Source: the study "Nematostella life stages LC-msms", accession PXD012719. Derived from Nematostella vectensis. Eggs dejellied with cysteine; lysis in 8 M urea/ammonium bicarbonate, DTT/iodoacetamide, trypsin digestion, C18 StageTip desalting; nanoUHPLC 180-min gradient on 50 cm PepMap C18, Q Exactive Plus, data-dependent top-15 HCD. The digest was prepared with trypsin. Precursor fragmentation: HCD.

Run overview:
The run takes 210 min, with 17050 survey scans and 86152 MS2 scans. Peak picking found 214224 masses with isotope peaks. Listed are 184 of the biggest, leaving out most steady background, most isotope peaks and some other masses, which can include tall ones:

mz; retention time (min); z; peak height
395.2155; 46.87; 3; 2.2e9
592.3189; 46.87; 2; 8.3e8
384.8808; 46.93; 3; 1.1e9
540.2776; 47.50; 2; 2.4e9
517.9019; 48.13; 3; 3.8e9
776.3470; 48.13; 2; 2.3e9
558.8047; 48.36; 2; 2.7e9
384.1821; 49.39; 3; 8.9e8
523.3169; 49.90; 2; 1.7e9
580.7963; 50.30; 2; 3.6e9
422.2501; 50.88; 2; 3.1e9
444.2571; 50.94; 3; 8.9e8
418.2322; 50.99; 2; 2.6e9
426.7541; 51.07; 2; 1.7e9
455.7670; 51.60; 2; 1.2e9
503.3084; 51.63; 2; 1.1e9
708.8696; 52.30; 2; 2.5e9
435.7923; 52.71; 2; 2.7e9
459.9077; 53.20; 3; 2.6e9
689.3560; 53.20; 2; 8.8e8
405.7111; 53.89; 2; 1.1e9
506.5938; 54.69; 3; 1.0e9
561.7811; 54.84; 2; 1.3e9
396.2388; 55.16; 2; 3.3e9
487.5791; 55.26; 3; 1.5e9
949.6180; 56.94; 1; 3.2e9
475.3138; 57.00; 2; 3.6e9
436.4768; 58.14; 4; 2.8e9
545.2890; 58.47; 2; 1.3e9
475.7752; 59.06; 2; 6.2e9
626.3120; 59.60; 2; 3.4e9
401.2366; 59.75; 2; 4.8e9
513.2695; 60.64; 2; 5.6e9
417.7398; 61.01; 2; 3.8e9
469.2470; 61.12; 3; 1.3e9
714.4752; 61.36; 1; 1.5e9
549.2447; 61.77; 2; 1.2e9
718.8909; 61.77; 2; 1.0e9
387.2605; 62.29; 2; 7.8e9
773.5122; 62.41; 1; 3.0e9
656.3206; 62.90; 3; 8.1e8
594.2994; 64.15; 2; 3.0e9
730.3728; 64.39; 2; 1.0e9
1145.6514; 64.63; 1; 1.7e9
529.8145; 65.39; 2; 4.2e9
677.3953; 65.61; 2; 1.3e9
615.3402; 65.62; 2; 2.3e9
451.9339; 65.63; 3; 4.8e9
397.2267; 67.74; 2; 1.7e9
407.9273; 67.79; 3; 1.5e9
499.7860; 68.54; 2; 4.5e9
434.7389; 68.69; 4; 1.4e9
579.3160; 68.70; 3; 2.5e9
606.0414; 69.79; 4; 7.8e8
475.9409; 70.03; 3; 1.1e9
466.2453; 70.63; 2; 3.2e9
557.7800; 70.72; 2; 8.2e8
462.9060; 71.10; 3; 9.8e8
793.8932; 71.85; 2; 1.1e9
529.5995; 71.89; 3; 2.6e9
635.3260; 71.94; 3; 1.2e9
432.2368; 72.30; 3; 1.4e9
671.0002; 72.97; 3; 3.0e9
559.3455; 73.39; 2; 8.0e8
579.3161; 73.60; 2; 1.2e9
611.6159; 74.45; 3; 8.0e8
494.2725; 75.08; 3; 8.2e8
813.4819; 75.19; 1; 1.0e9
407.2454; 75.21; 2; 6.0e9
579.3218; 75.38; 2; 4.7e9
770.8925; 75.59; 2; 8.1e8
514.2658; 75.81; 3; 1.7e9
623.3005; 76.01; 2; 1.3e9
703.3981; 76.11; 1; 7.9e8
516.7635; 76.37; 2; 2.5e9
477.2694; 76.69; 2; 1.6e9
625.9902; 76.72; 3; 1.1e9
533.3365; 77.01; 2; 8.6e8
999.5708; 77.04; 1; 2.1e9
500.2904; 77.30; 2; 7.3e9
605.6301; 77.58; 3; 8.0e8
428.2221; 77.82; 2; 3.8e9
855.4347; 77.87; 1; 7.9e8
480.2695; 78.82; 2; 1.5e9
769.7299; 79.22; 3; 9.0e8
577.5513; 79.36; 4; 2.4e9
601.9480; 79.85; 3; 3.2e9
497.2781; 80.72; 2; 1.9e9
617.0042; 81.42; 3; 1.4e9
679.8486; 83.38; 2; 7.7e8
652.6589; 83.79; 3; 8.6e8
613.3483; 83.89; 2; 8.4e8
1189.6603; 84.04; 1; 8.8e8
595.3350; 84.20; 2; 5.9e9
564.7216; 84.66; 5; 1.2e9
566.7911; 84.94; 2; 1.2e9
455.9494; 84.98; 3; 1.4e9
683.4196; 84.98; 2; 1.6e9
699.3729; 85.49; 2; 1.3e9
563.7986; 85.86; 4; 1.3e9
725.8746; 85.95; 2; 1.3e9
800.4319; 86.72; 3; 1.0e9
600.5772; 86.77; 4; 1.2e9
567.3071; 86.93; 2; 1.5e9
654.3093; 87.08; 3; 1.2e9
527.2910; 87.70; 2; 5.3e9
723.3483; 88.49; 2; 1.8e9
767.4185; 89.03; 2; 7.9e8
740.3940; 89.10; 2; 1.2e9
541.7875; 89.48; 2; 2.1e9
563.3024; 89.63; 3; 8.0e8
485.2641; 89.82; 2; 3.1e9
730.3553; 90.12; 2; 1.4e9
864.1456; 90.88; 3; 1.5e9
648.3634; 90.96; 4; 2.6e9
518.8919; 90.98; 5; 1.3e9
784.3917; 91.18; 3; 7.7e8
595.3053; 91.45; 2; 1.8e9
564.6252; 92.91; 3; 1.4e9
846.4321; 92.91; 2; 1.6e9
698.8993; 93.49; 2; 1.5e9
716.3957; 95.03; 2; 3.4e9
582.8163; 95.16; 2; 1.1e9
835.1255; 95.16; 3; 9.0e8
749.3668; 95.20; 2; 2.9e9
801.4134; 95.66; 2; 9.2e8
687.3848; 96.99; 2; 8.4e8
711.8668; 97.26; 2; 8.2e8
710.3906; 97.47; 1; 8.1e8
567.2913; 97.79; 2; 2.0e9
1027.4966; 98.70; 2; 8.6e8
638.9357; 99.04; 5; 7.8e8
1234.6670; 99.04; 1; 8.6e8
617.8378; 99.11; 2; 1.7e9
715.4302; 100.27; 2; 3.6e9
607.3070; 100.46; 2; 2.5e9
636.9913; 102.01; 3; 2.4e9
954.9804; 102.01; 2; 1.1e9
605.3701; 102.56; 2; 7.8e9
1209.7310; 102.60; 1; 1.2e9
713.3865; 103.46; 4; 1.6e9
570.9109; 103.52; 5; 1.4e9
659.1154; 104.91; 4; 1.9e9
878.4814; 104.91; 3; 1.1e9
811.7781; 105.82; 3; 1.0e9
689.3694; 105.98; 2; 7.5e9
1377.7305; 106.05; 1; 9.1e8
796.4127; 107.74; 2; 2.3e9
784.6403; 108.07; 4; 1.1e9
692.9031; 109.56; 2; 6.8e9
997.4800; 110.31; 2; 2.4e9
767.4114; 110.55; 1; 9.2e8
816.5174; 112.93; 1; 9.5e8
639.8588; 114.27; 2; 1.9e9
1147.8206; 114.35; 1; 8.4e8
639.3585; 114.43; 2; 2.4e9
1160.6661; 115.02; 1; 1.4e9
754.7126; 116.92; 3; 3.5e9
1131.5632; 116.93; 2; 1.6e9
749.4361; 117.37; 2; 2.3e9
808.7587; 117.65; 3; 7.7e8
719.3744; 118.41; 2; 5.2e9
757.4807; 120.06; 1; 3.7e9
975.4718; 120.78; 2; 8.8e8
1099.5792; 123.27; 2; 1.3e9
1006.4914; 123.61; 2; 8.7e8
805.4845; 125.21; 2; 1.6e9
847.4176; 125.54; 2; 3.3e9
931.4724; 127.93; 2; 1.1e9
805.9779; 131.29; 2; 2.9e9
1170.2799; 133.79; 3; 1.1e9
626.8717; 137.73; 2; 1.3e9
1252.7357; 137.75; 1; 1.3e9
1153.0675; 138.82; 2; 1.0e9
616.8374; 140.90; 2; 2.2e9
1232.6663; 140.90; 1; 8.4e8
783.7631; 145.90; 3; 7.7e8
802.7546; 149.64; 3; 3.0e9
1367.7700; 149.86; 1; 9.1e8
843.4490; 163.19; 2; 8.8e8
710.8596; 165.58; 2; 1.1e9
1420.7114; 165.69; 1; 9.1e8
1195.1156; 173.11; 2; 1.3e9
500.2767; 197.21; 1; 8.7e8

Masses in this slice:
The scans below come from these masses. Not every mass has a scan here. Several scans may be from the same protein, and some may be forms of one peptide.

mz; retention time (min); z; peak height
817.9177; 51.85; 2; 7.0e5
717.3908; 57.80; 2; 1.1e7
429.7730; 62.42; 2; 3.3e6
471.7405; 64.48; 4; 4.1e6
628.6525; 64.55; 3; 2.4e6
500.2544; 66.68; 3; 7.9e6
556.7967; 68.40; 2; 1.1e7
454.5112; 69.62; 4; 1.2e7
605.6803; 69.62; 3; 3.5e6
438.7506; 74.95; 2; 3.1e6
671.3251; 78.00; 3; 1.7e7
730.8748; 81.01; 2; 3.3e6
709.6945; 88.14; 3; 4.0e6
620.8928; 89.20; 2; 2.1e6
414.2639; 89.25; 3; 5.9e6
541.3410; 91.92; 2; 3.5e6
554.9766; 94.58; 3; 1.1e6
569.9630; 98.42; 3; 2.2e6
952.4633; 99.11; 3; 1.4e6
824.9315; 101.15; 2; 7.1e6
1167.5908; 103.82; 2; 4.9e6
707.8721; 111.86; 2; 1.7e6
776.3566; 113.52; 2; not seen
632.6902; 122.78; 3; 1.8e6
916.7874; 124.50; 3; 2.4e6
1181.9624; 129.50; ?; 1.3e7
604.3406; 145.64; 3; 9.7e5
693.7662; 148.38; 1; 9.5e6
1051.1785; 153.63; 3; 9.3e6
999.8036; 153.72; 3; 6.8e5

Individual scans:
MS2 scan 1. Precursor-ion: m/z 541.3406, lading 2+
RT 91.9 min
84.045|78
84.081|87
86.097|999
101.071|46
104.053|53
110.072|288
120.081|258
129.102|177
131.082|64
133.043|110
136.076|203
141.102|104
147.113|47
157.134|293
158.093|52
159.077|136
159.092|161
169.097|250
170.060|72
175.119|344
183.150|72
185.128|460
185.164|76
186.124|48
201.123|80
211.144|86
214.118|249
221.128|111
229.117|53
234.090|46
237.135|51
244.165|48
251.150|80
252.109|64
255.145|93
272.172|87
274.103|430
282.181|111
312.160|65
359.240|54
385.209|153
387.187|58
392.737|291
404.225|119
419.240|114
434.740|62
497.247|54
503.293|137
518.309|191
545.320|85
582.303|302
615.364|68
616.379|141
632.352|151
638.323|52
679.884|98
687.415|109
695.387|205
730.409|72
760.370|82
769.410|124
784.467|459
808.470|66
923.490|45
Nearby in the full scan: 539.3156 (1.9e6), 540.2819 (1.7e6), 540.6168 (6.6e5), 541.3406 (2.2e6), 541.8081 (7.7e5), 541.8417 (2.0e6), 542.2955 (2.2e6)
Candidate: ALLPALVASAR
Reliability: 99%
Other possibilities: none close
From: TOG domain-containing protein (NEMVEDRAFT_v1g168356, A7SAH1)
Fragment matches:
m/z 86.097: immonium L/I
m/z 185.128: b2
m/z 784.467: y8
m/z 175.119: y1
m/z 157.134: a2
m/z 392.737: y8++
m/z 616.379: y6
m/z 503.293: y5
m/z 404.225: y4
m/z 282.181: int. LPA
m/z 687.415: y7
m/z 158.093: y1-NH3

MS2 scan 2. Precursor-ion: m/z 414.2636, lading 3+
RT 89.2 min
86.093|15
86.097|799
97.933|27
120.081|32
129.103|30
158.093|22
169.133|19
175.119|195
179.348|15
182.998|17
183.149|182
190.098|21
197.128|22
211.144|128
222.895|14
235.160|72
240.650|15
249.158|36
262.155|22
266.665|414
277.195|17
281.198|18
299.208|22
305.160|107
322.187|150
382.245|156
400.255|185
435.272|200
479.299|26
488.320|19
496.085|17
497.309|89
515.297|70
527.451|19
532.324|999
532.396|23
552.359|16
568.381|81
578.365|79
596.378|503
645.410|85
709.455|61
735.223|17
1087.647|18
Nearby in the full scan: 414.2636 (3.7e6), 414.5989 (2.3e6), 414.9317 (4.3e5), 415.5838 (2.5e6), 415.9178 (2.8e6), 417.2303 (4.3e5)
Candidate: KGITPVLPIFR
Reliability: 99%
Other possibilities: none close
From: TOG domain-containing protein (NEMVEDRAFT_v1g168356, A7SAH1)
Fragment matches:
m/z 532.324: y4
m/z 86.097: immonium L/I
m/z 596.378: b6
m/z 266.665: y4++
m/z 435.272: y3
m/z 175.119: y1
m/z 400.255: b4
m/z 183.149: int. LP-CO
m/z 382.245: b4-H2O
m/z 322.187: y2
m/z 211.144: int. LP
m/z 305.160: y2-NH3
m/z 497.309: b5
m/z 645.410: y5
m/z 568.381: a6
m/z 578.365: b6-H2O
m/z 515.297: y4-NH3
m/z 709.455: b7
m/z 249.158: b5++
m/z 120.081: immonium F
m/z 479.299: b5-H2O
m/z 197.128: int. PV
m/z 299.208: b3
m/z 158.093: y1-NH3
m/z 169.133: int. PV-CO
m/z 281.198: b3-H2O

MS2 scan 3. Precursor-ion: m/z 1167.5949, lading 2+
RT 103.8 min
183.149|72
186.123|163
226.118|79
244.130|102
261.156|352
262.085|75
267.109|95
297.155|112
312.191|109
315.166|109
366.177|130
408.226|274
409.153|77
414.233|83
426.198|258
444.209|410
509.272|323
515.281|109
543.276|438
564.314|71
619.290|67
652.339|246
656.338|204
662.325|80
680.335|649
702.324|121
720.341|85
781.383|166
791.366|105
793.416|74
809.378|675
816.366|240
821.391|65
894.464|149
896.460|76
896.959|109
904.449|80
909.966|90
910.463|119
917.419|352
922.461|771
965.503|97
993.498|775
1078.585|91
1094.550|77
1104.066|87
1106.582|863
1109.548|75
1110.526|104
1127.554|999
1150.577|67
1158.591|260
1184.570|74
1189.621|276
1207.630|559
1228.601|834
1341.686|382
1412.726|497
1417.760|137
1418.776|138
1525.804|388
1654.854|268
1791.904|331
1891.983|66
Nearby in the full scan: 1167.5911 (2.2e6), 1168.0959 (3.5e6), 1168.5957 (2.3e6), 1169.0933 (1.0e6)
Candidate: (ac)-SGKEVHELAITPITC(cam)FTFNK
Reliability: 99%
Other possibilities: none close
From: Actin-related protein 2/3 complex subunit (NEMVEDRAFT_v1g236117, A7SZA7)
Fragment matches:
m/z 1127.554: y9
m/z 1106.582: b10
m/z 1228.601: y10
m/z 993.498: b9
m/z 922.461: b8
m/z 809.378: b7
m/z 680.335: b6
m/z 1207.630: b11
m/z 1412.726: y12
m/z 543.276: b5
m/z 444.209: b4
m/z 1525.804: y13
m/z 1341.686: y11
m/z 917.419: y7
m/z 261.156: y2
m/z 1791.904: y15
m/z 509.272: y4
m/z 1189.621: b11-H2O
m/z 408.226: y3
m/z 1654.854: y14
m/z 1158.591: parent-H2O++
m/z 426.198: b4-H2O
m/z 652.339: a6
m/z 816.366: y6
m/z 656.338: y5
m/z 781.383: a7
m/z 186.123: int. GK
m/z 894.464: a8
m/z 1417.760: b13
m/z 366.177: int. EVH
m/z 297.155: b3-H2O
m/z 315.166: b3
m/z 312.191: int. ITP
m/z 515.281: a5
m/z 896.959: y15++ M+1
m/z 791.366: b7-H2O
m/z 1110.526: y9-NH3
m/z 244.130: y2-NH3
m/z 965.503: a9
m/z 267.109: int. HE
m/z 1078.585: a10
m/z 720.341: int. PITC(cam)FT
m/z 414.233: int. GKEV
m/z 662.325: b6-H2O
m/z 904.449: b8-H2O
m/z 409.153: int. TC(cam)F
m/z 896.460: y15++
m/z 1109.548: y9-H2O
m/z 262.085: int. TC(cam)
m/z 619.290: int. PITC(cam)F

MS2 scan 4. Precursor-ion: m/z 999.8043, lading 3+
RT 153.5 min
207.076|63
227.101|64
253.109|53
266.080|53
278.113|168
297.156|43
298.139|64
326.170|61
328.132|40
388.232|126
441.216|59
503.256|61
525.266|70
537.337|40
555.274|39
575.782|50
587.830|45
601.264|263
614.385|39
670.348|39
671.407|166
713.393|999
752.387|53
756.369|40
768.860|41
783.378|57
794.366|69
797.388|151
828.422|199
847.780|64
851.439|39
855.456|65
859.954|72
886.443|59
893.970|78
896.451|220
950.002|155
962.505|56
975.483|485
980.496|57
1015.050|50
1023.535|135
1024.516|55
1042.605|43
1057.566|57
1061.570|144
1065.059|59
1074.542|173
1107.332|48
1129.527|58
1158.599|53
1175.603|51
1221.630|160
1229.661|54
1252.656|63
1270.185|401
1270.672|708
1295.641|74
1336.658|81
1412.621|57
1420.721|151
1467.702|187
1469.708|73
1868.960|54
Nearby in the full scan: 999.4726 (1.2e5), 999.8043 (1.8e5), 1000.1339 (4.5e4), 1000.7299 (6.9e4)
Candidate: LPDSGMPVVQC(cam)GSTVMDFVFDPLDVNR with an M+2 precursor
Reliability: 98%
Other possibilities: none close
From: Coronin (NEMVEDRAFT_v1g157985, A7RFP3)
Fragment matches:
m/z 713.393: y6
m/z 975.483: y8
m/z 601.264: b6
m/z 896.451: b9
m/z 828.422: y7
m/z 1467.702: y12
m/z 1074.542: y9
m/z 1221.630: y10
m/z 797.388: b8
m/z 388.232: y3
m/z 1336.658: y11
m/z 326.170: b3
m/z 503.256: y4
m/z 1412.621: b14-NH3
m/z 1024.516: b10

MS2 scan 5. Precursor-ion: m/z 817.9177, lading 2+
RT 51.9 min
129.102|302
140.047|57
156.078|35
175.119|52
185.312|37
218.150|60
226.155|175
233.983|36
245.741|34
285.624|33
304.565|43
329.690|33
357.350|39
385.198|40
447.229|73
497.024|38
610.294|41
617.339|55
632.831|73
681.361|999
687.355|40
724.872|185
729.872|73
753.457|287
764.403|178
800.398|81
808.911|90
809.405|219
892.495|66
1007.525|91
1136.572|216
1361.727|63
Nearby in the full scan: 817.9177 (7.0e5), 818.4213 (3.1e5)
Candidate: WSPKEDKFAVGSGAR
Reliability: 99%
Other possibilities: none close
From: Actin-related protein 2/3 complex subunit (NEMVEDRAFT_v1g236117, A7SZA7)
Fragment matches:
m/z 681.361: y13++
m/z 809.405: parent-NH3++
m/z 1136.572: y11
m/z 724.872: y14++
m/z 764.403: y8
m/z 226.155: int. PK
m/z 1007.525: y10
m/z 808.911: parent-H2O++
m/z 632.831: y12++
m/z 447.229: y5
m/z 892.495: y9
m/z 1361.727: y13
m/z 617.339: y7
m/z 175.119: y1
m/z 610.294: b5-H2O

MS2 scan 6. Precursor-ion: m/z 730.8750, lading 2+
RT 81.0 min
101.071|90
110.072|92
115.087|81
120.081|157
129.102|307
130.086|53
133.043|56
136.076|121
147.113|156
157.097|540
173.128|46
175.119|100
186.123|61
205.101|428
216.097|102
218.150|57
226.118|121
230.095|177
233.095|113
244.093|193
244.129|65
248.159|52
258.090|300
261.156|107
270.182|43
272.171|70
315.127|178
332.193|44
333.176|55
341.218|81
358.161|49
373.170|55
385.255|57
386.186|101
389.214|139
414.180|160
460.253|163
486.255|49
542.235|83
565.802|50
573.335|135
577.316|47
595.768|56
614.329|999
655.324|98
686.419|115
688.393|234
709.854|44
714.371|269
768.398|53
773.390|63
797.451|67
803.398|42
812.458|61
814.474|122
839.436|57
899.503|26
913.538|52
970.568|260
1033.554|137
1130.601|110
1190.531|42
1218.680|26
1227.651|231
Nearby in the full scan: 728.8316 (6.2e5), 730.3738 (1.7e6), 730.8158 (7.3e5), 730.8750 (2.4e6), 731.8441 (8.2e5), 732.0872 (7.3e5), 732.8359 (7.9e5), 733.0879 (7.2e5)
Candidate: TMPC(cam)GVQILAGANK with an M+1 precursor
Reliability: 99%
Other possibilities: none close
From: Uncharacterized protein (NEMVEDRAFT_v1g175458, A7SXZ2)
Fragment matches:
m/z 614.329: y12++
m/z 157.097: int. GV
m/z 205.101: a2
m/z 129.102: y1-H2O
m/z 258.090: int. PC(cam)
m/z 970.568: y10
m/z 1227.651: y12
m/z 230.095: int. PC(cam)-CO
m/z 460.253: y5
m/z 414.180: int. PC(cam)GV
m/z 147.113: y1
m/z 389.214: y4
m/z 573.335: y6
m/z 814.474: y8
m/z 686.419: y7
m/z 233.095: b2
m/z 1130.601: y11
m/z 261.156: y2
m/z 655.324: int. PC(cam)GVQI
m/z 101.071: immonium Q
m/z 542.235: int. PC(cam)GVQ
m/z 341.218: int. VQI
m/z 797.451: y8-NH3
m/z 244.129: y2-NH3
m/z 133.043: immonium C(cam)
m/z 130.086: y1-NH3
m/z 913.538: y9
m/z 565.802: y11++
m/z 332.193: y3

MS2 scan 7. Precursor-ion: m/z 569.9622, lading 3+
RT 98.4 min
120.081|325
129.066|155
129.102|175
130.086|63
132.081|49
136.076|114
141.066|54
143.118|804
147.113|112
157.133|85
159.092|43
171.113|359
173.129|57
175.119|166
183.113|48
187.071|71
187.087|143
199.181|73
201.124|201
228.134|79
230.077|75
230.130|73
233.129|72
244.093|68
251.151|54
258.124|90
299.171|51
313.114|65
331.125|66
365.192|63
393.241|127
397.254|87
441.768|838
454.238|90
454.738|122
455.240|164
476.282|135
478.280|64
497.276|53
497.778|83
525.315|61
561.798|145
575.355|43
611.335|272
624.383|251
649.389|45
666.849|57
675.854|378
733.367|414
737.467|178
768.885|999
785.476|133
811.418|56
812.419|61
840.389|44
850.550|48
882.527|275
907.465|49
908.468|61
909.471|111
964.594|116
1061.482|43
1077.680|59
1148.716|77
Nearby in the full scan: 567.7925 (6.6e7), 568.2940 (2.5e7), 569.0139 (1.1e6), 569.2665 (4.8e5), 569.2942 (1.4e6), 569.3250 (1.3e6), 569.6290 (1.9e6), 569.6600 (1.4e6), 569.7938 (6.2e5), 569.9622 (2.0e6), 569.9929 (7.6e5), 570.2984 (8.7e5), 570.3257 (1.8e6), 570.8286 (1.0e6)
Candidate: GLADEVEFVRDTSLR with an M+1 precursor
Reliability: 99%
Other possibilities: none close
From: TOG domain-containing protein (NEMVEDRAFT_v1g168356, A7SAH1)
Fragment matches:
m/z 768.885: y13++
m/z 143.118: a2
m/z 733.367: y12++
m/z 675.854: y11++
m/z 171.113: b2
m/z 120.081: immonium F
m/z 611.335: y10++
m/z 201.124: int. SL
m/z 175.119: y1
m/z 561.798: y9++
m/z 476.282: y4
m/z 497.778: y8++ M+1
m/z 230.130: y4-NH3++
m/z 187.071: int. AD
m/z 173.129: int. SL-CO
m/z 666.849: y11-H2O++
m/z 497.276: y8++
m/z 183.113: int. SL-H2O

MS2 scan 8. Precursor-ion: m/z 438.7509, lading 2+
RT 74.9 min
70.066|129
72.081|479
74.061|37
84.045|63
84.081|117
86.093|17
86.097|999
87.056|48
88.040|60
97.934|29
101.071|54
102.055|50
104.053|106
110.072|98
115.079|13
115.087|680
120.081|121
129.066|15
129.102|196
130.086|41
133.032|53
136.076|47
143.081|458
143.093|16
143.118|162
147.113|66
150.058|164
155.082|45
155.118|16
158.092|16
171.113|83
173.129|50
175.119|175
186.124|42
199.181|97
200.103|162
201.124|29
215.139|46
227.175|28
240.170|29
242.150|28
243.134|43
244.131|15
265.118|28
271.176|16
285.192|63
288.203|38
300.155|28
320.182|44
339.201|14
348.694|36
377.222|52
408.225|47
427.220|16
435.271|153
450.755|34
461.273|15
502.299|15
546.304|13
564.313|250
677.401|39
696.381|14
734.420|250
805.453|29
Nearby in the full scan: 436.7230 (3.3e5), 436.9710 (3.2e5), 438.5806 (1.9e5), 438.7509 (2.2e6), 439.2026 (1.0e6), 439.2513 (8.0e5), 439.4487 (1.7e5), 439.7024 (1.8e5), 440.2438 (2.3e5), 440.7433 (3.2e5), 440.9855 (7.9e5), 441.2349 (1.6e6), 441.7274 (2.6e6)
Candidate: AAGLEFIR
Reliability: 99%
Other possibilities: none close
From: Uncharacterized protein (NEMVEDRAFT_v1g175458, A7SXZ2)
Fragment matches:
m/z 86.097: immonium L/I
m/z 115.087: a2
m/z 143.081: b2
m/z 564.313: y4
m/z 734.420: y6
m/z 175.119: y1
m/z 200.103: b3
m/z 143.118: int. GL-CO
m/z 435.271: y3
m/z 120.081: immonium F
m/z 171.113: int. GL
m/z 84.045: immonium E-H2O
m/z 101.071: int. AG-CO
m/z 102.055: immonium E
m/z 215.139: int. LE-CO
m/z 243.134: int. LE
m/z 677.401: y5
m/z 288.203: y2
m/z 805.453: y7
m/z 300.155: int. GLE
m/z 242.150: int. AGL
m/z 271.176: y2-NH3
m/z 158.092: y1-NH3
m/z 129.066: int. AG
m/z 339.201: y5++
m/z 546.304: y4-H2O

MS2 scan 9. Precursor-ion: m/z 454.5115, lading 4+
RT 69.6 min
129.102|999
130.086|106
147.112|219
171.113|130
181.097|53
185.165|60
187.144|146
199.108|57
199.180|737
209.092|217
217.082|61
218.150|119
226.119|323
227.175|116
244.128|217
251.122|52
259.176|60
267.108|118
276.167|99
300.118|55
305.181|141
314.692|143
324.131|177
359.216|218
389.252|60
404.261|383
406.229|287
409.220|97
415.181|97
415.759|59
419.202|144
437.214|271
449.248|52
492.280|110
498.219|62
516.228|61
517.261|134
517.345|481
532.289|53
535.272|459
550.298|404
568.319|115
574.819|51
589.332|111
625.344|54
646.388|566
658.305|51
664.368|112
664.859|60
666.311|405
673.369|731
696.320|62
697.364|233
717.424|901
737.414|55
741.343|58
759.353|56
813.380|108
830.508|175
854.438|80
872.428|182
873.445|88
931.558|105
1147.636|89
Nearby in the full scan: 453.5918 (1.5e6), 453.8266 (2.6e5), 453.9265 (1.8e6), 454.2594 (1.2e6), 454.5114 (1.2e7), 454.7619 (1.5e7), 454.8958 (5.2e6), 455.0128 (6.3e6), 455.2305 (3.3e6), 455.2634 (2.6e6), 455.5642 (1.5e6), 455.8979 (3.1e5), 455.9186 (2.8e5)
Candidate: LLDKPTSETLAEITRK
Reliability: 99%
Other possibilities: none close
From: TOG domain-containing protein (NEMVEDRAFT_v1g168356, A7SAH1)
Fragment matches:
m/z 129.102: y1-H2O
m/z 717.424: y6
m/z 199.180: a2
m/z 673.369: y12++
m/z 646.388: y5
m/z 517.345: y4
m/z 404.261: y3
m/z 147.112: y1
m/z 359.216: y6++
m/z 244.128: int. DK
m/z 830.508: y7
m/z 314.692: y5-H2O++
m/z 171.113: int. PT-CO
m/z 227.175: b2
m/z 664.368: y12-H2O++
m/z 130.086: y1-NH3
m/z 931.558: y8
m/z 415.181: int. PTSE
m/z 1147.636: y10
m/z 516.228: int. PTSET
m/z 217.082: int. SE
m/z 664.859: y12-NH3++
m/z 259.176: y4++
m/z 415.759: y7++
m/z 199.108: int. PT
m/z 737.414: y13++
m/z 181.097: int. PT-H2O
m/z 449.248: y12+++

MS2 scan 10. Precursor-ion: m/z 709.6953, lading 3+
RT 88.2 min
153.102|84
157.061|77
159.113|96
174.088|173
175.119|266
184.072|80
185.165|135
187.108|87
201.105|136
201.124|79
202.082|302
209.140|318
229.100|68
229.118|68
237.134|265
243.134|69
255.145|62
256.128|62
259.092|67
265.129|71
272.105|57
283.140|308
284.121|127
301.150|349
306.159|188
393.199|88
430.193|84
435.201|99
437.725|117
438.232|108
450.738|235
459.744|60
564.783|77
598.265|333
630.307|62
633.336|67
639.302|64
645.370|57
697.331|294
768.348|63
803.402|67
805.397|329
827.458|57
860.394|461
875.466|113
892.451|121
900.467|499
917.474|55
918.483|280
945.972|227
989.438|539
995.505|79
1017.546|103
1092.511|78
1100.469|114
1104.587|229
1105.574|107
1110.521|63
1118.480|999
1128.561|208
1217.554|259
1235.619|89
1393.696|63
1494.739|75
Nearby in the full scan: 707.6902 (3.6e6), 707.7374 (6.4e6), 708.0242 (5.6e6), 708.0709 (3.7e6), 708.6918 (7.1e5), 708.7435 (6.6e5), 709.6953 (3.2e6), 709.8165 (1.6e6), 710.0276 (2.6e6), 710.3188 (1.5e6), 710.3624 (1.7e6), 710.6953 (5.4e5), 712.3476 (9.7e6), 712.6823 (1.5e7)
Candidate: HVGPEITSAMSVIC(cam)NEVKR
Reliability: 99%
Other possibilities: none close
From: Uncharacterized protein (NEMVEDRAFT_v1g175458, A7SXZ2)
Fragment matches:
m/z 900.467: y7-H2O
m/z 805.397: y6
m/z 209.140: a2
m/z 918.483: y7
m/z 175.119: y1
m/z 237.134: b2
m/z 450.738: y7-H2O++
m/z 1104.587: y9
m/z 945.972: y17++
m/z 284.121: int. GPE
m/z 892.451: b9
m/z 437.725: b9-H2O++
m/z 1017.546: y8
m/z 1235.619: y10
m/z 995.505: y18++
m/z 1092.511: b11-H2O
m/z 1494.739: y13
m/z 633.336: b6
m/z 803.402: b8-H2O
m/z 1393.696: y12
m/z 1110.521: b11
m/z 459.744: y7++
m/z 645.370: y5
Likely co-fragmented peptide: NSVEEYVYEMR (2+), giving b2 202.082, b3 301.150, y2 306.159, b4 430.193, y3 435.201, y4 598.265, y5 697.331, y6 860.394, y7 989.438, y8 1118.480, y9 1217.554

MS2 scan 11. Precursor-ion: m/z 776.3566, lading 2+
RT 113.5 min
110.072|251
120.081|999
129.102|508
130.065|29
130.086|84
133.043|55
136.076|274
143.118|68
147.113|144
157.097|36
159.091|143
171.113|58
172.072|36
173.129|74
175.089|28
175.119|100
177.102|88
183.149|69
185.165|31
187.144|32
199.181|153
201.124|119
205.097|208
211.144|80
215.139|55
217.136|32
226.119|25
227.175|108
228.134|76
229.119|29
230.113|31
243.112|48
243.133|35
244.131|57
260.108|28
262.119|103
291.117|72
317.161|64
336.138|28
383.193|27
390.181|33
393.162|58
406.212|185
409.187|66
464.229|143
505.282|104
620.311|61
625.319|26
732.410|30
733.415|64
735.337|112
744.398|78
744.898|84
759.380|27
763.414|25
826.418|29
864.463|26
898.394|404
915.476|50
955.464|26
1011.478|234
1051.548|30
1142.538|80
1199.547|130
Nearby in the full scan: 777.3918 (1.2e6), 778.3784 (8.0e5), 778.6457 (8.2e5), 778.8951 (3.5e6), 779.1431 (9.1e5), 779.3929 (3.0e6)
Candidate: no reliable match

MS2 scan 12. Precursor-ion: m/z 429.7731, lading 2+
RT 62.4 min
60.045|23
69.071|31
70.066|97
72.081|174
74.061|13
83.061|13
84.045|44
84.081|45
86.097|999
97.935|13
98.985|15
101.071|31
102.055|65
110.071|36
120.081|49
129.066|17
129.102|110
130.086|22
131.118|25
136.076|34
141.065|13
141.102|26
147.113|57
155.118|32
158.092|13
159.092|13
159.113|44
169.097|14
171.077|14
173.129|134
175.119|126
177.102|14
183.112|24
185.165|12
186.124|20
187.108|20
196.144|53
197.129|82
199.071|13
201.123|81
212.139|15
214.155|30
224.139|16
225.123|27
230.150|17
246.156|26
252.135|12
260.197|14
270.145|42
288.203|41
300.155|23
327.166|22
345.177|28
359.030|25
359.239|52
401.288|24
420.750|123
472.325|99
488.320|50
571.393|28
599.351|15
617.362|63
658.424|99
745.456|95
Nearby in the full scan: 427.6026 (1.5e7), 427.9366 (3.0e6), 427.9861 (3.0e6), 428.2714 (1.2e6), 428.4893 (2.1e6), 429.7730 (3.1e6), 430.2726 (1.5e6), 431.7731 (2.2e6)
Candidate: ISSVLLAR
Reliability: 99%
Other possibilities: none close
From: Uncharacterized protein (NEMVEDRAFT_v1g16611, A7SWX9)
Fragment matches:
m/z 86.097: immonium L/I
m/z 72.081: immonium V
m/z 173.129: a2
m/z 175.119: y1
m/z 658.424: y6
m/z 472.325: y4
m/z 745.456: y7
m/z 201.123: b2
m/z 359.239: y3
m/z 159.113: int. SV-CO
m/z 270.145: b3-H2O
m/z 571.393: y5
m/z 246.156: y2
m/z 183.112: b2-H2O
m/z 60.045: immonium S
m/z 187.108: int. SV
m/z 169.097: int. SV-H2O
m/z 158.092: y1-NH3

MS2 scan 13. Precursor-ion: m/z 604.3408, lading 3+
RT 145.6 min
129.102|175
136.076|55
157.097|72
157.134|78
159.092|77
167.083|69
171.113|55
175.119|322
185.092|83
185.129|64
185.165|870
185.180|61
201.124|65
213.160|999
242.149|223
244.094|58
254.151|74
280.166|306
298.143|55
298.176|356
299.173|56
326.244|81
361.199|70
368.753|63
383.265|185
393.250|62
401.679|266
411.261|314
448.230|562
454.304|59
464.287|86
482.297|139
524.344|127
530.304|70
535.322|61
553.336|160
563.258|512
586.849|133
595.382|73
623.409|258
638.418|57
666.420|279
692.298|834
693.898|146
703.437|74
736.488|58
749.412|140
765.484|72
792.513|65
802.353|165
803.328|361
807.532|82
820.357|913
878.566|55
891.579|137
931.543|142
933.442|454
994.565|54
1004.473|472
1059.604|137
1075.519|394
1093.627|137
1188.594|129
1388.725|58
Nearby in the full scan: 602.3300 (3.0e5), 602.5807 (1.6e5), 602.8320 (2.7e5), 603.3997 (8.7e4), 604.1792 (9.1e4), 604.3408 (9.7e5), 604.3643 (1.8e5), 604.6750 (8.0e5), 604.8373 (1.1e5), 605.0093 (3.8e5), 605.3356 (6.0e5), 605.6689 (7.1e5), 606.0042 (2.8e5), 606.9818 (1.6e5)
Candidate: LVLPSLLAALQEDSWR
Reliability: 99%
Other possibilities: none close
From: TOG domain-containing protein (NEMVEDRAFT_v1g168356, A7SAH1)
Fragment matches:
m/z 213.160: b2
m/z 820.357: y6
m/z 185.165: a2
m/z 692.298: y5
m/z 448.230: y3
m/z 563.258: y4
m/z 1004.473: y8
m/z 933.442: y7
m/z 1075.519: y9
m/z 803.328: y6-NH3
m/z 298.176: int. LPS
m/z 175.119: y1
m/z 411.261: int. LPSL
m/z 280.166: int. LPS-H2O
m/z 401.679: y6-H2O++
m/z 623.409: b6
m/z 242.149: int. LQ
m/z 802.353: y6-H2O
m/z 553.336: int. PSLLAA
m/z 482.297: int. PSLLA
m/z 1188.594: y10
m/z 185.092: int. PS
m/z 807.532: b8
m/z 326.244: b3
m/z 157.134: int. LA-CO
m/z 159.092: immonium W
m/z 157.097: int. PS-CO
m/z 361.199: y2
m/z 167.083: int. PS-H2O
m/z 201.124: int. SL
m/z 185.129: int. LA
m/z 736.488: b7
m/z 1388.725: y12
m/z 878.566: b9

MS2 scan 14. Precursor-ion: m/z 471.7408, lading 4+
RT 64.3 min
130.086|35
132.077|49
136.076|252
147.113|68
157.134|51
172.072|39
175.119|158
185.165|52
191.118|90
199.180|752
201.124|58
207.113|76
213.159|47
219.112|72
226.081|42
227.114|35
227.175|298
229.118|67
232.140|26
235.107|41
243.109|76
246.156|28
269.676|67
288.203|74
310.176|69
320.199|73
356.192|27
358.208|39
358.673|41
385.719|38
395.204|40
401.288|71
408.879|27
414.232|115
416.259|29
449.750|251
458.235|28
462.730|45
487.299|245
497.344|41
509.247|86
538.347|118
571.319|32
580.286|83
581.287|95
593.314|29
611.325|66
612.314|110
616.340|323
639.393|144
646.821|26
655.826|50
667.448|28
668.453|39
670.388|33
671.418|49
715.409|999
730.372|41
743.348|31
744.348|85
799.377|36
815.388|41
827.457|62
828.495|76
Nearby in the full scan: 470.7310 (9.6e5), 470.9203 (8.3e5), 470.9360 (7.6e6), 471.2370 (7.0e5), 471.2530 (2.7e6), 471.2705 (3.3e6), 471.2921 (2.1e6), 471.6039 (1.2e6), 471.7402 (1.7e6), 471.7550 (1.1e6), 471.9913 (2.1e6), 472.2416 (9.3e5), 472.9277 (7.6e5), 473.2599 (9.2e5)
Candidate: NQLAFSPNDHTVHIYK
Reliability: 90%
Other possibilities: none close
From: Actin-related protein 2/3 complex subunit (NEMVEDRAFT_v1g236117, A7SZA7)
Fragment matches:
m/z 136.076: immonium Y
m/z 612.314: y10++
m/z 243.109: b2
m/z 310.176: y2
m/z 147.113: y1
m/z 655.826: y11++
m/z 226.081: b2-NH3
m/z 130.086: y1-NH3
m/z 356.192: b3
m/z 646.821: y11-H2O++

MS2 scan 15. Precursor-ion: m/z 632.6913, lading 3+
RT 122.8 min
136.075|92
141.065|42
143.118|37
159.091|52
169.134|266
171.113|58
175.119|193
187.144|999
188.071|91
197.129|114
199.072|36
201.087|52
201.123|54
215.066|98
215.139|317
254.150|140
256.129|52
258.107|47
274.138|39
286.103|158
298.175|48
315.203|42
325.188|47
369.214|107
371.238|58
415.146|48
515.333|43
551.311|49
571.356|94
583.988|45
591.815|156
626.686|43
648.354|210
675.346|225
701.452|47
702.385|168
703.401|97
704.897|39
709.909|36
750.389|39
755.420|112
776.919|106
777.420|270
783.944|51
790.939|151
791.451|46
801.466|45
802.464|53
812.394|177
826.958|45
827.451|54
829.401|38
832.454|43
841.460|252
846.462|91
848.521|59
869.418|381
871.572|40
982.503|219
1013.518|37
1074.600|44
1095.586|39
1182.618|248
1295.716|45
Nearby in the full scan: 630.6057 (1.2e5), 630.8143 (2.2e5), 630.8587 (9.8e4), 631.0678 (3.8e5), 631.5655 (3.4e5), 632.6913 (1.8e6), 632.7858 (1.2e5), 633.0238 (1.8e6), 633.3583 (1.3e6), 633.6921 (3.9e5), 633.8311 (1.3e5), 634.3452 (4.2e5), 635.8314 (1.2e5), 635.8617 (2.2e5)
Candidate: TLTATLLSLLGHGENSIR
Reliability: 99%
Other possibilities: none close
From: TOG domain-containing protein (NEMVEDRAFT_v1g168356, A7SAH1)
Fragment matches:
m/z 187.144: a2
m/z 869.418: y8
m/z 215.139: b2
m/z 841.460: y16++
m/z 1182.618: y11
m/z 675.346: y6
m/z 982.503: y9
m/z 648.354: y12++
m/z 175.119: y1
m/z 812.394: y7
m/z 591.815: y11++
m/z 790.939: y15++
m/z 197.129: b2-H2O
m/z 755.420: y14++
m/z 369.214: b4-H2O
m/z 171.113: int. LG
m/z 201.123: int. LS
m/z 256.129: int. TAT-H2O
m/z 298.175: b3-H2O
m/z 1295.716: y12
m/z 801.466: b8
m/z 626.686: parent-H2O+++
m/z 832.454: y16-H2O++
m/z 1095.586: y10
m/z 704.897: y13++
m/z 274.138: int. TAT
m/z 143.118: int. LG-CO

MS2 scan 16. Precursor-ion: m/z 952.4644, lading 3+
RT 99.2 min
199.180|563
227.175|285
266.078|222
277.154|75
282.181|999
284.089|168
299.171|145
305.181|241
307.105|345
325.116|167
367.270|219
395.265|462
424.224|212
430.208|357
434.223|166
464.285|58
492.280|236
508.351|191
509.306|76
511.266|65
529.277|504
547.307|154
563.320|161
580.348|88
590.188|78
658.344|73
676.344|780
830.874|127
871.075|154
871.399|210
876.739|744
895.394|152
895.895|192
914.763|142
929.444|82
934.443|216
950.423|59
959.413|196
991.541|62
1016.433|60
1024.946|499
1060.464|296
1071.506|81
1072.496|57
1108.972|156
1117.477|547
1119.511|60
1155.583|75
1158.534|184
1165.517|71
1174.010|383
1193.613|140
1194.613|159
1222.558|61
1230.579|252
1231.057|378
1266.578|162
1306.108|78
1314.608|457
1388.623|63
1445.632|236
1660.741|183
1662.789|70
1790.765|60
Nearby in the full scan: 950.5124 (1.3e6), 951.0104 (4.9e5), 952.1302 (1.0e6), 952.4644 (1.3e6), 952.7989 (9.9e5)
Candidate: ILPALLNAMQESQGTESHEEELESAK with an M+1 precursor
Reliability: 99%
Other possibilities: none close
From: TOG domain-containing protein (NEMVEDRAFT_v1g168356, A7SAH1)
Fragment matches:
m/z 282.181: int. LPA
m/z 676.344: y6
m/z 876.739: y24+++
m/z 199.180: a2
m/z 1117.477: y20++
m/z 1024.946: y18++
m/z 395.265: b4
m/z 1314.608: y24++
m/z 1174.010: y21++
m/z 1060.464: y19++
m/z 227.175: b2
m/z 1230.579: y22++
m/z 305.181: y3
m/z 1445.632: y13
m/z 367.270: a4
m/z 934.443: y8
m/z 959.413: y17++
m/z 895.895: y16++ M+1
m/z 508.351: b5
m/z 1158.534: y10
m/z 1660.741: y15
m/z 434.223: y4
m/z 1266.578: b23-H2O++
m/z 1108.972: y20-NH3++
m/z 547.307: y5
m/z 895.394: y16++
m/z 299.171: int. LNA
m/z 830.874: y15++
m/z 580.348: int. PALLNA
m/z 1071.506: y9
m/z 1306.108: y24-NH3++
m/z 509.306: int. PALLN
m/z 658.344: y6-H2O
m/z 1165.517: y21-NH3++
m/z 1388.623: y12
m/z 1016.433: y18-NH3++
m/z 950.423: y17-H2O++

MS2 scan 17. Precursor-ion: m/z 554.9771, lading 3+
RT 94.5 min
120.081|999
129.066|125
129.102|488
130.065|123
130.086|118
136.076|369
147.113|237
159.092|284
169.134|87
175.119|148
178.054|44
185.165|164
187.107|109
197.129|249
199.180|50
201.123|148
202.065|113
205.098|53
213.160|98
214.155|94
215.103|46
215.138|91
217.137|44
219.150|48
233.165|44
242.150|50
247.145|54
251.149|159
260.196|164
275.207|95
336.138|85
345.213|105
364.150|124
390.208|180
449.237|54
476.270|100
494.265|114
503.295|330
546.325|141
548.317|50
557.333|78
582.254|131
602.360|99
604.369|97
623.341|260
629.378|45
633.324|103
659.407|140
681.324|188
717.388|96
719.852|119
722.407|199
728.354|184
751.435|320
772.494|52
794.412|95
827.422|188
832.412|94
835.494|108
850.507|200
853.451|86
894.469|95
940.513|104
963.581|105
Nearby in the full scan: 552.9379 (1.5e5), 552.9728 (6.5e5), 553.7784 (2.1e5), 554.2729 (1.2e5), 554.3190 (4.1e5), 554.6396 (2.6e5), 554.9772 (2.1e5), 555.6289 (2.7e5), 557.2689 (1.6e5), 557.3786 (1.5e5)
Candidate: KQIGADDVLVFTDIK with an M+1 precursor
Reliability: 75%
Other possibilities: QIGADDVLVFTDIKK with an M+1 precursor, probability 20%
From: Uncharacterized protein (NEMVEDRAFT_v1g175458, A7SXZ2), if the peptide is right
Fragment matches (first sequence):
m/z 120.081: b2-H2O++
m/z 129.102: y1-H2O
m/z 623.341: y5
m/z 147.113: y1
m/z 722.407: y6
m/z 827.422: b8
m/z 728.354: b7
m/z 260.196: y2
m/z 364.150: int. FTD
m/z 130.086: y1-NH3
m/z 835.494: y7
m/z 940.513: b9
m/z 476.270: y4
m/z 242.150: int. IGA

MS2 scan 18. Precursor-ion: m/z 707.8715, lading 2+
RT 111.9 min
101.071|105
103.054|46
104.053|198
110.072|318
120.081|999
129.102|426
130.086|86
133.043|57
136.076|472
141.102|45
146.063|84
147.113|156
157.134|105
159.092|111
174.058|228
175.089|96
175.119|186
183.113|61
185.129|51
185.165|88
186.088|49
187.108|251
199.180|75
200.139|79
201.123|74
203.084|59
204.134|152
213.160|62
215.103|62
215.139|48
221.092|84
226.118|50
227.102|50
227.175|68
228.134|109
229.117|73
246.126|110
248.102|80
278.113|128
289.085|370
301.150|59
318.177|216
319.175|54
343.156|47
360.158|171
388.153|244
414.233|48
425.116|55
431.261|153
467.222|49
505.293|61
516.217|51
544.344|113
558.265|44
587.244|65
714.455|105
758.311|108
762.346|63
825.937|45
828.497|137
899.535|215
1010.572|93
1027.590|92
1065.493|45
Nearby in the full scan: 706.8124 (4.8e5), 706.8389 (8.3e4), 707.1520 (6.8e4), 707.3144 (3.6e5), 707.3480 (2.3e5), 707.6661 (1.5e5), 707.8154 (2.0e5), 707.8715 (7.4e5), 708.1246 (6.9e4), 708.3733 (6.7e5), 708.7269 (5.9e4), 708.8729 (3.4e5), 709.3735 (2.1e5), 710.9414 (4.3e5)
Candidate: KSKQSSIFSSMGK
Reliability: 45%
Other possibilities: none close
From: UBZ4-type domain-containing protein (NEMVEDRAFT_v1g241547, A7RYE7), if the peptide is right
Fragment matches:
m/z 120.081: immonium F
m/z 129.102: y1-H2O
m/z 187.108: y2-NH3
m/z 104.053: immonium M
m/z 147.113: y1
m/z 204.134: y2
m/z 101.071: immonium Q
m/z 130.086: y1-NH3

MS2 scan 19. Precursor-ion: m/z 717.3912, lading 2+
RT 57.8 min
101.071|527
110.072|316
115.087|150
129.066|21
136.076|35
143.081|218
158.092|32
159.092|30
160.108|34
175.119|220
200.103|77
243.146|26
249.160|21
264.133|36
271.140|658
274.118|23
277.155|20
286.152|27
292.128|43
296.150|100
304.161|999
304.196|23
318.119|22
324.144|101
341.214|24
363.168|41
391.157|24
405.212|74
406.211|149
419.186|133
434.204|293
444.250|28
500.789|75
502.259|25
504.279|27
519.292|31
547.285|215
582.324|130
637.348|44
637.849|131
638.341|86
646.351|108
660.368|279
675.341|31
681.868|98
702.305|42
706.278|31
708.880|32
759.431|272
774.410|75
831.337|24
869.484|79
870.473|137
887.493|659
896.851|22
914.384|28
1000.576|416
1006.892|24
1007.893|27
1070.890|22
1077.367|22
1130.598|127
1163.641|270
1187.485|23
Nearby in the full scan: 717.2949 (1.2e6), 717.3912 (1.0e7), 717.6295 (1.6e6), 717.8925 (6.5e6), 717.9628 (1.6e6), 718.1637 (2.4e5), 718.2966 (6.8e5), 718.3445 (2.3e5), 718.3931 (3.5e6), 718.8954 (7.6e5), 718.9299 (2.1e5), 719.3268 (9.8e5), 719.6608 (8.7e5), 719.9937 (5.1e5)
Candidate: no confident match

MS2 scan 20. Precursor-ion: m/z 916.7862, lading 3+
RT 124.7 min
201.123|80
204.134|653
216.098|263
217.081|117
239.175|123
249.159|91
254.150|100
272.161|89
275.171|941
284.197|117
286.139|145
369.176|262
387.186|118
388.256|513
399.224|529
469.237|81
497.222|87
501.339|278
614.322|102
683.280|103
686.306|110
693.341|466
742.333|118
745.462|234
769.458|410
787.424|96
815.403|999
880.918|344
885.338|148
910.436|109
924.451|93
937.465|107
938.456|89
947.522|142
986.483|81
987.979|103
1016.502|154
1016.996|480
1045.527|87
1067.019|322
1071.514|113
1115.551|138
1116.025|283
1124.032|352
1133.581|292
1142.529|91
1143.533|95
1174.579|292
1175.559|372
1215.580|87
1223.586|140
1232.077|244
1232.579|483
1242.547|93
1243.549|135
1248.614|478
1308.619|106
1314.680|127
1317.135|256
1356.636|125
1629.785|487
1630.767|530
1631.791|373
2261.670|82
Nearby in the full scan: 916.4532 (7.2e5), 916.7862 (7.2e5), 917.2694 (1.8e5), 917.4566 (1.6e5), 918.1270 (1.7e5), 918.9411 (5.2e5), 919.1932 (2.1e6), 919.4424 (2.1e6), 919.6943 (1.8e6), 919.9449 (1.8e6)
Candidate: IGLDTNTGTLMPFHDADSDMLLIAGK with an M+2 precursor
Reliability: 99%
Other possibilities: none close
From: Coronin (NEMVEDRAFT_v1g157985, A7RFP3)
Fragment matches:
m/z 815.403: y15++
m/z 275.171: y3
m/z 204.134: y2
m/z 399.224: b4
m/z 388.256: y4
m/z 1629.785: y15
m/z 1232.579: y23++ M+1
m/z 1016.996: y19++ M+1
m/z 1248.614: y12
m/z 693.341: y13++
m/z 1124.032: y21++
m/z 880.918: y16++
m/z 1067.019: y20++
m/z 1174.579: y22++
m/z 1133.581: y11
m/z 501.339: y5
m/z 216.098: int. TN
m/z 1317.135: y25++
m/z 1232.077: y23++
m/z 745.462: y7
m/z 1016.502: y19++
m/z 286.139: int. GLD
m/z 947.522: y9
m/z 1223.586: y23-NH3++
m/z 387.186: int. GLDT
m/z 284.197: b3
m/z 217.081: int. DT
m/z 910.436: parent-NH3+++
m/z 937.465: y17++
m/z 1308.619: y25-NH3++
m/z 987.979: y18++
m/z 683.280: int. PFHDAD
m/z 614.322: b6
m/z 254.150: int. GTL-H2O
m/z 272.161: int. GTL
m/z 1045.527: y10-NH3

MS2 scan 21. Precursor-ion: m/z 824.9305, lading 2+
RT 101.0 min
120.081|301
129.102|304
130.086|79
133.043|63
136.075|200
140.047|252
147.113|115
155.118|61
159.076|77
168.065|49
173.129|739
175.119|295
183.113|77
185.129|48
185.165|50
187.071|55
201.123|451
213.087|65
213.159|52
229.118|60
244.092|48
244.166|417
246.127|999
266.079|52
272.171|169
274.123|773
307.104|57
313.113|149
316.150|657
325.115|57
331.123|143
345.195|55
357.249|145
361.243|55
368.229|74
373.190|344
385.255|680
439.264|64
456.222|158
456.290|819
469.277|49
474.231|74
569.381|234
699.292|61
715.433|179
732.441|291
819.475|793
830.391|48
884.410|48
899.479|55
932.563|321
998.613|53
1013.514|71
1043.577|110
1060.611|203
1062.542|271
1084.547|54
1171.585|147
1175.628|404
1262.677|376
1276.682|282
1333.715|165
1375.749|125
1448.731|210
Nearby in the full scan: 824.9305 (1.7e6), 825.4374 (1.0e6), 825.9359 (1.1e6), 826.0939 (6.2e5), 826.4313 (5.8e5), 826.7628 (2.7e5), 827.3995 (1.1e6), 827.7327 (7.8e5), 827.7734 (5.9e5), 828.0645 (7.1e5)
Candidate: SLDASDQLSYIAPLR
Reliability: 99%
Other possibilities: none close
From: TOG domain-containing protein (NEMVEDRAFT_v1g168356, A7SAH1)
Fragment matches:
m/z 456.290: y4
m/z 819.475: y7
m/z 173.129: a2
m/z 385.255: y3
m/z 316.150: b3
m/z 201.123: b2
m/z 1175.628: y10
m/z 1262.677: y11
m/z 932.563: y8
m/z 175.119: y1
m/z 732.441: y6
m/z 569.381: y5
m/z 1448.731: y13
m/z 1060.611: y9
m/z 136.075: immonium Y
m/z 1333.715: y12
m/z 313.113: int. SDQ-H2O
m/z 331.123: int. SDQ
m/z 1043.577: y9-NH3
m/z 183.113: b2-H2O
m/z 159.076: int. AS
m/z 368.229: y3-NH3
m/z 439.264: y4-NH3
m/z 699.292: b7-H2O
m/z 229.118: int. LD
m/z 187.071: int. DA
m/z 244.092: int. DQ
m/z 830.391: b8
m/z 185.129: int. IA

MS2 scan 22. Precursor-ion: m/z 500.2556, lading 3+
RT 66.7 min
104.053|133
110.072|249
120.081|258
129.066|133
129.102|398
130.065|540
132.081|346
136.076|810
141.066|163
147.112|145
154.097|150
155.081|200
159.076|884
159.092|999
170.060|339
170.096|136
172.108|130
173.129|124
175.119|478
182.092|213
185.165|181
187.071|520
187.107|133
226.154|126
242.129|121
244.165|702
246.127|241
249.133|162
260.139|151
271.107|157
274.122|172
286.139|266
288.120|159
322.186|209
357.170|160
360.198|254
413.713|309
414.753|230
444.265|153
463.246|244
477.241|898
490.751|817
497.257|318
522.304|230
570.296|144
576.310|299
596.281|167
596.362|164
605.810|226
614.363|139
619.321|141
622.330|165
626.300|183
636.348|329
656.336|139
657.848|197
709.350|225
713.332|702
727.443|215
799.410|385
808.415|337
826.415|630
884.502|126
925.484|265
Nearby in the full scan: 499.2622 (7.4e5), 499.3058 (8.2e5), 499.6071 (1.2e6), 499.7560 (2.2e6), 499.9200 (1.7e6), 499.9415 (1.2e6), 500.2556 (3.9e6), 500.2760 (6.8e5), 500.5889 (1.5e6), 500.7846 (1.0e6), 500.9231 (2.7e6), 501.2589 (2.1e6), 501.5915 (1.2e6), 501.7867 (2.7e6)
Candidate: WTADVVLSEHGQR with an M+1 precursor
Reliability: 99%
Other possibilities: none close
From: Actin-related protein 2/3 complex subunit (NEMVEDRAFT_v1g236117, A7SZA7)
Fragment matches:
m/z 159.092: immonium W
m/z 713.332: y6
m/z 826.415: y7
m/z 175.119: y1
m/z 497.257: y4
m/z 413.713: y7++
m/z 286.139: int. ADV
m/z 925.484: y8
m/z 360.198: y3
m/z 110.072: immonium H
m/z 463.246: y8++
m/z 605.810: y11++
m/z 626.300: y5
m/z 249.133: y4++
m/z 357.170: y6++
m/z 288.120: int. TAD
m/z 260.139: a2
m/z 570.296: y10++
m/z 656.336: y12++

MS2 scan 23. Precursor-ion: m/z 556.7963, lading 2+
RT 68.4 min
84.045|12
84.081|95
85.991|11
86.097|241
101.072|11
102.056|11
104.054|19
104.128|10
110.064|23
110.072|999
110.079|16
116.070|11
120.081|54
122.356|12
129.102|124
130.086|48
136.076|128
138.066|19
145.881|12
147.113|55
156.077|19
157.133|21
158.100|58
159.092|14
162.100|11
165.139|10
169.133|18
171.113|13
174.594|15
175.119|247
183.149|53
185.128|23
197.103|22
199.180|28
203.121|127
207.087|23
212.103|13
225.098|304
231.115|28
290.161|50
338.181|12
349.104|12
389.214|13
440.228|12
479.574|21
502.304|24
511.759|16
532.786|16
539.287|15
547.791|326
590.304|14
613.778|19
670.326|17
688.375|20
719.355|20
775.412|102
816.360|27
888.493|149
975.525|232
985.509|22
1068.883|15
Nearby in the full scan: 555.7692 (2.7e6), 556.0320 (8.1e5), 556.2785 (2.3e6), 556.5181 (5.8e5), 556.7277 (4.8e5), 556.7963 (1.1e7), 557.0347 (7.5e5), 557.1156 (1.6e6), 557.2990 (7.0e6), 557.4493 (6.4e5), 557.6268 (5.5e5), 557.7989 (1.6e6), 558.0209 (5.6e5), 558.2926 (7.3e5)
Candidate: HSLSWIVDR
Reliability: 99%
Other possibilities: none close
From: NADH dehydrogenase [ubiquinone] 1 beta subcomplex subunit 9 (NEMVEDRAFT_v1g119247, A7SI61)
Fragment matches:
m/z 110.072: immonium H
m/z 547.791: parent-H2O++
m/z 225.098: b2
m/z 175.119: y1
m/z 86.097: immonium L/I
m/z 975.525: y8
m/z 888.493: y7
m/z 775.412: y6
m/z 502.304: y4
m/z 207.087: b2-H2O
m/z 197.103: a2
m/z 688.375: y5
m/z 159.092: immonium W
m/z 389.214: y3
m/z 338.181: b3

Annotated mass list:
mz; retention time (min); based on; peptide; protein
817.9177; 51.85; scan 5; WSPKEDKFAVGSGAR; Actin-related protein 2/3 complex subunit (A7SZA7)
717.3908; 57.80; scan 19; unassigned; -
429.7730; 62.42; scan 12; ISSVLLAR; Uncharacterized protein (A7SWX9)
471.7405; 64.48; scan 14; NQLAFSPNDHTVHIYK; Actin-related protein 2/3 complex subunit (A7SZA7)
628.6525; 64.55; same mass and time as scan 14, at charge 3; NQLAFSPNDHTVHIYK; Actin-related protein 2/3 complex subunit (A7SZA7)
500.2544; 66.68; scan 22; WTADVVLSEHGQR with an M+1 precursor; Actin-related protein 2/3 complex subunit (A7SZA7)
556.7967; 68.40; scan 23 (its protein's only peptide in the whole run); HSLSWIVDR; NADH dehydrogenase [ubiquinone] 1 beta subcomplex subunit 9 (A7SI61) (rests on one peptide)
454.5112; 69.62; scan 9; LLDKPTSETLAEITRK; TOG domain-containing protein (A7SAH1)
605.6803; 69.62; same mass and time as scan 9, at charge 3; LLDKPTSETLAEITRK; TOG domain-containing protein (A7SAH1)
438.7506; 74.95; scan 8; AAGLEFIR; Uncharacterized protein (A7SXZ2)
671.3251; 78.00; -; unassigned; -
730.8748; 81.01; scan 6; TMPC(cam)GVQILAGANK with an M+1 precursor; Uncharacterized protein (A7SXZ2)
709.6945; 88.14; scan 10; HVGPEITSAMSVIC(cam)NEVKR; Uncharacterized protein (A7SXZ2)
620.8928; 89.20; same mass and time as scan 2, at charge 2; KGITPVLPIFR; TOG domain-containing protein (A7SAH1)
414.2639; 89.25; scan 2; KGITPVLPIFR; TOG domain-containing protein (A7SAH1)
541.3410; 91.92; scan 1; ALLPALVASAR; TOG domain-containing protein (A7SAH1)
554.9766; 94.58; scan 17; KQIGADDVLVFTDIK with an M+1 precursor (uncertain); Uncharacterized protein (A7SXZ2), if the peptide is right
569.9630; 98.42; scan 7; GLADEVEFVRDTSLR with an M+1 precursor; TOG domain-containing protein (A7SAH1)
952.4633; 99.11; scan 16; ILPALLNAMQESQGTESHEEELESAK with an M+1 precursor; TOG domain-containing protein (A7SAH1)
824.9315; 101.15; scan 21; SLDASDQLSYIAPLR; TOG domain-containing protein (A7SAH1)
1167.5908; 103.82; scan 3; (ac)-SGKEVHELAITPITC(cam)FTFNK; Actin-related protein 2/3 complex subunit (A7SZA7)
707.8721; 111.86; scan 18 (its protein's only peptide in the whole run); KSKQSSIFSSMGK (only a guess); UBZ4-type domain-containing protein (A7RYE7), if the peptide is right (rests on one peptide)
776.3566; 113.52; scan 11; unassigned; -
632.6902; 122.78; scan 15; TLTATLLSLLGHGENSIR; TOG domain-containing protein (A7SAH1)
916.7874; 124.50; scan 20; IGLDTNTGTLMPFHDADSDMLLIAGK with an M+2 precursor; Coronin (A7RFP3)
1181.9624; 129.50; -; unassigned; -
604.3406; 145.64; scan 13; LVLPSLLAALQEDSWR; TOG domain-containing protein (A7SAH1)
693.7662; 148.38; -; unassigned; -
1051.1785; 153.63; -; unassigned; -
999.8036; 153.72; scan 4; LPDSGMPVVQC(cam)GSTVMDFVFDPLDVNR with an M+2 precursor; Coronin (A7RFP3)

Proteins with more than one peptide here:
- Scans 1, 2, 7, 9, 13, 15, 16 and 21: 8 peptides of TOG domain-containing protein (NEMVEDRAFT_v1g168356, A7SAH1). These scans cover residues 153-168, 442-456, 768-793, 878-892, 915-925, 1082-1099, 1247-1257 and 1290-1305 of its 1330 residues.
- Scans 3, 5, 14 and 22: 4 peptides of Actin-related protein 2/3 complex subunit (NEMVEDRAFT_v1g236117, A7SZA7). These scans cover residues 2-21, 24-39, 45-57 and 107-121 of its 375 residues.
- Scans 4 and 20: 2 peptides of Coronin (NEMVEDRAFT_v1g157985, A7RFP3). These scans cover residues 256-281 and 537-563 of its 932 residues.
- Scans 6, 8 and 10: 3 peptides of Uncharacterized protein (NEMVEDRAFT_v1g175458, A7SXZ2). These scans cover residues 76-94, 98-111 and 119-126 of its 276 residues. Scan 17 may belong here too.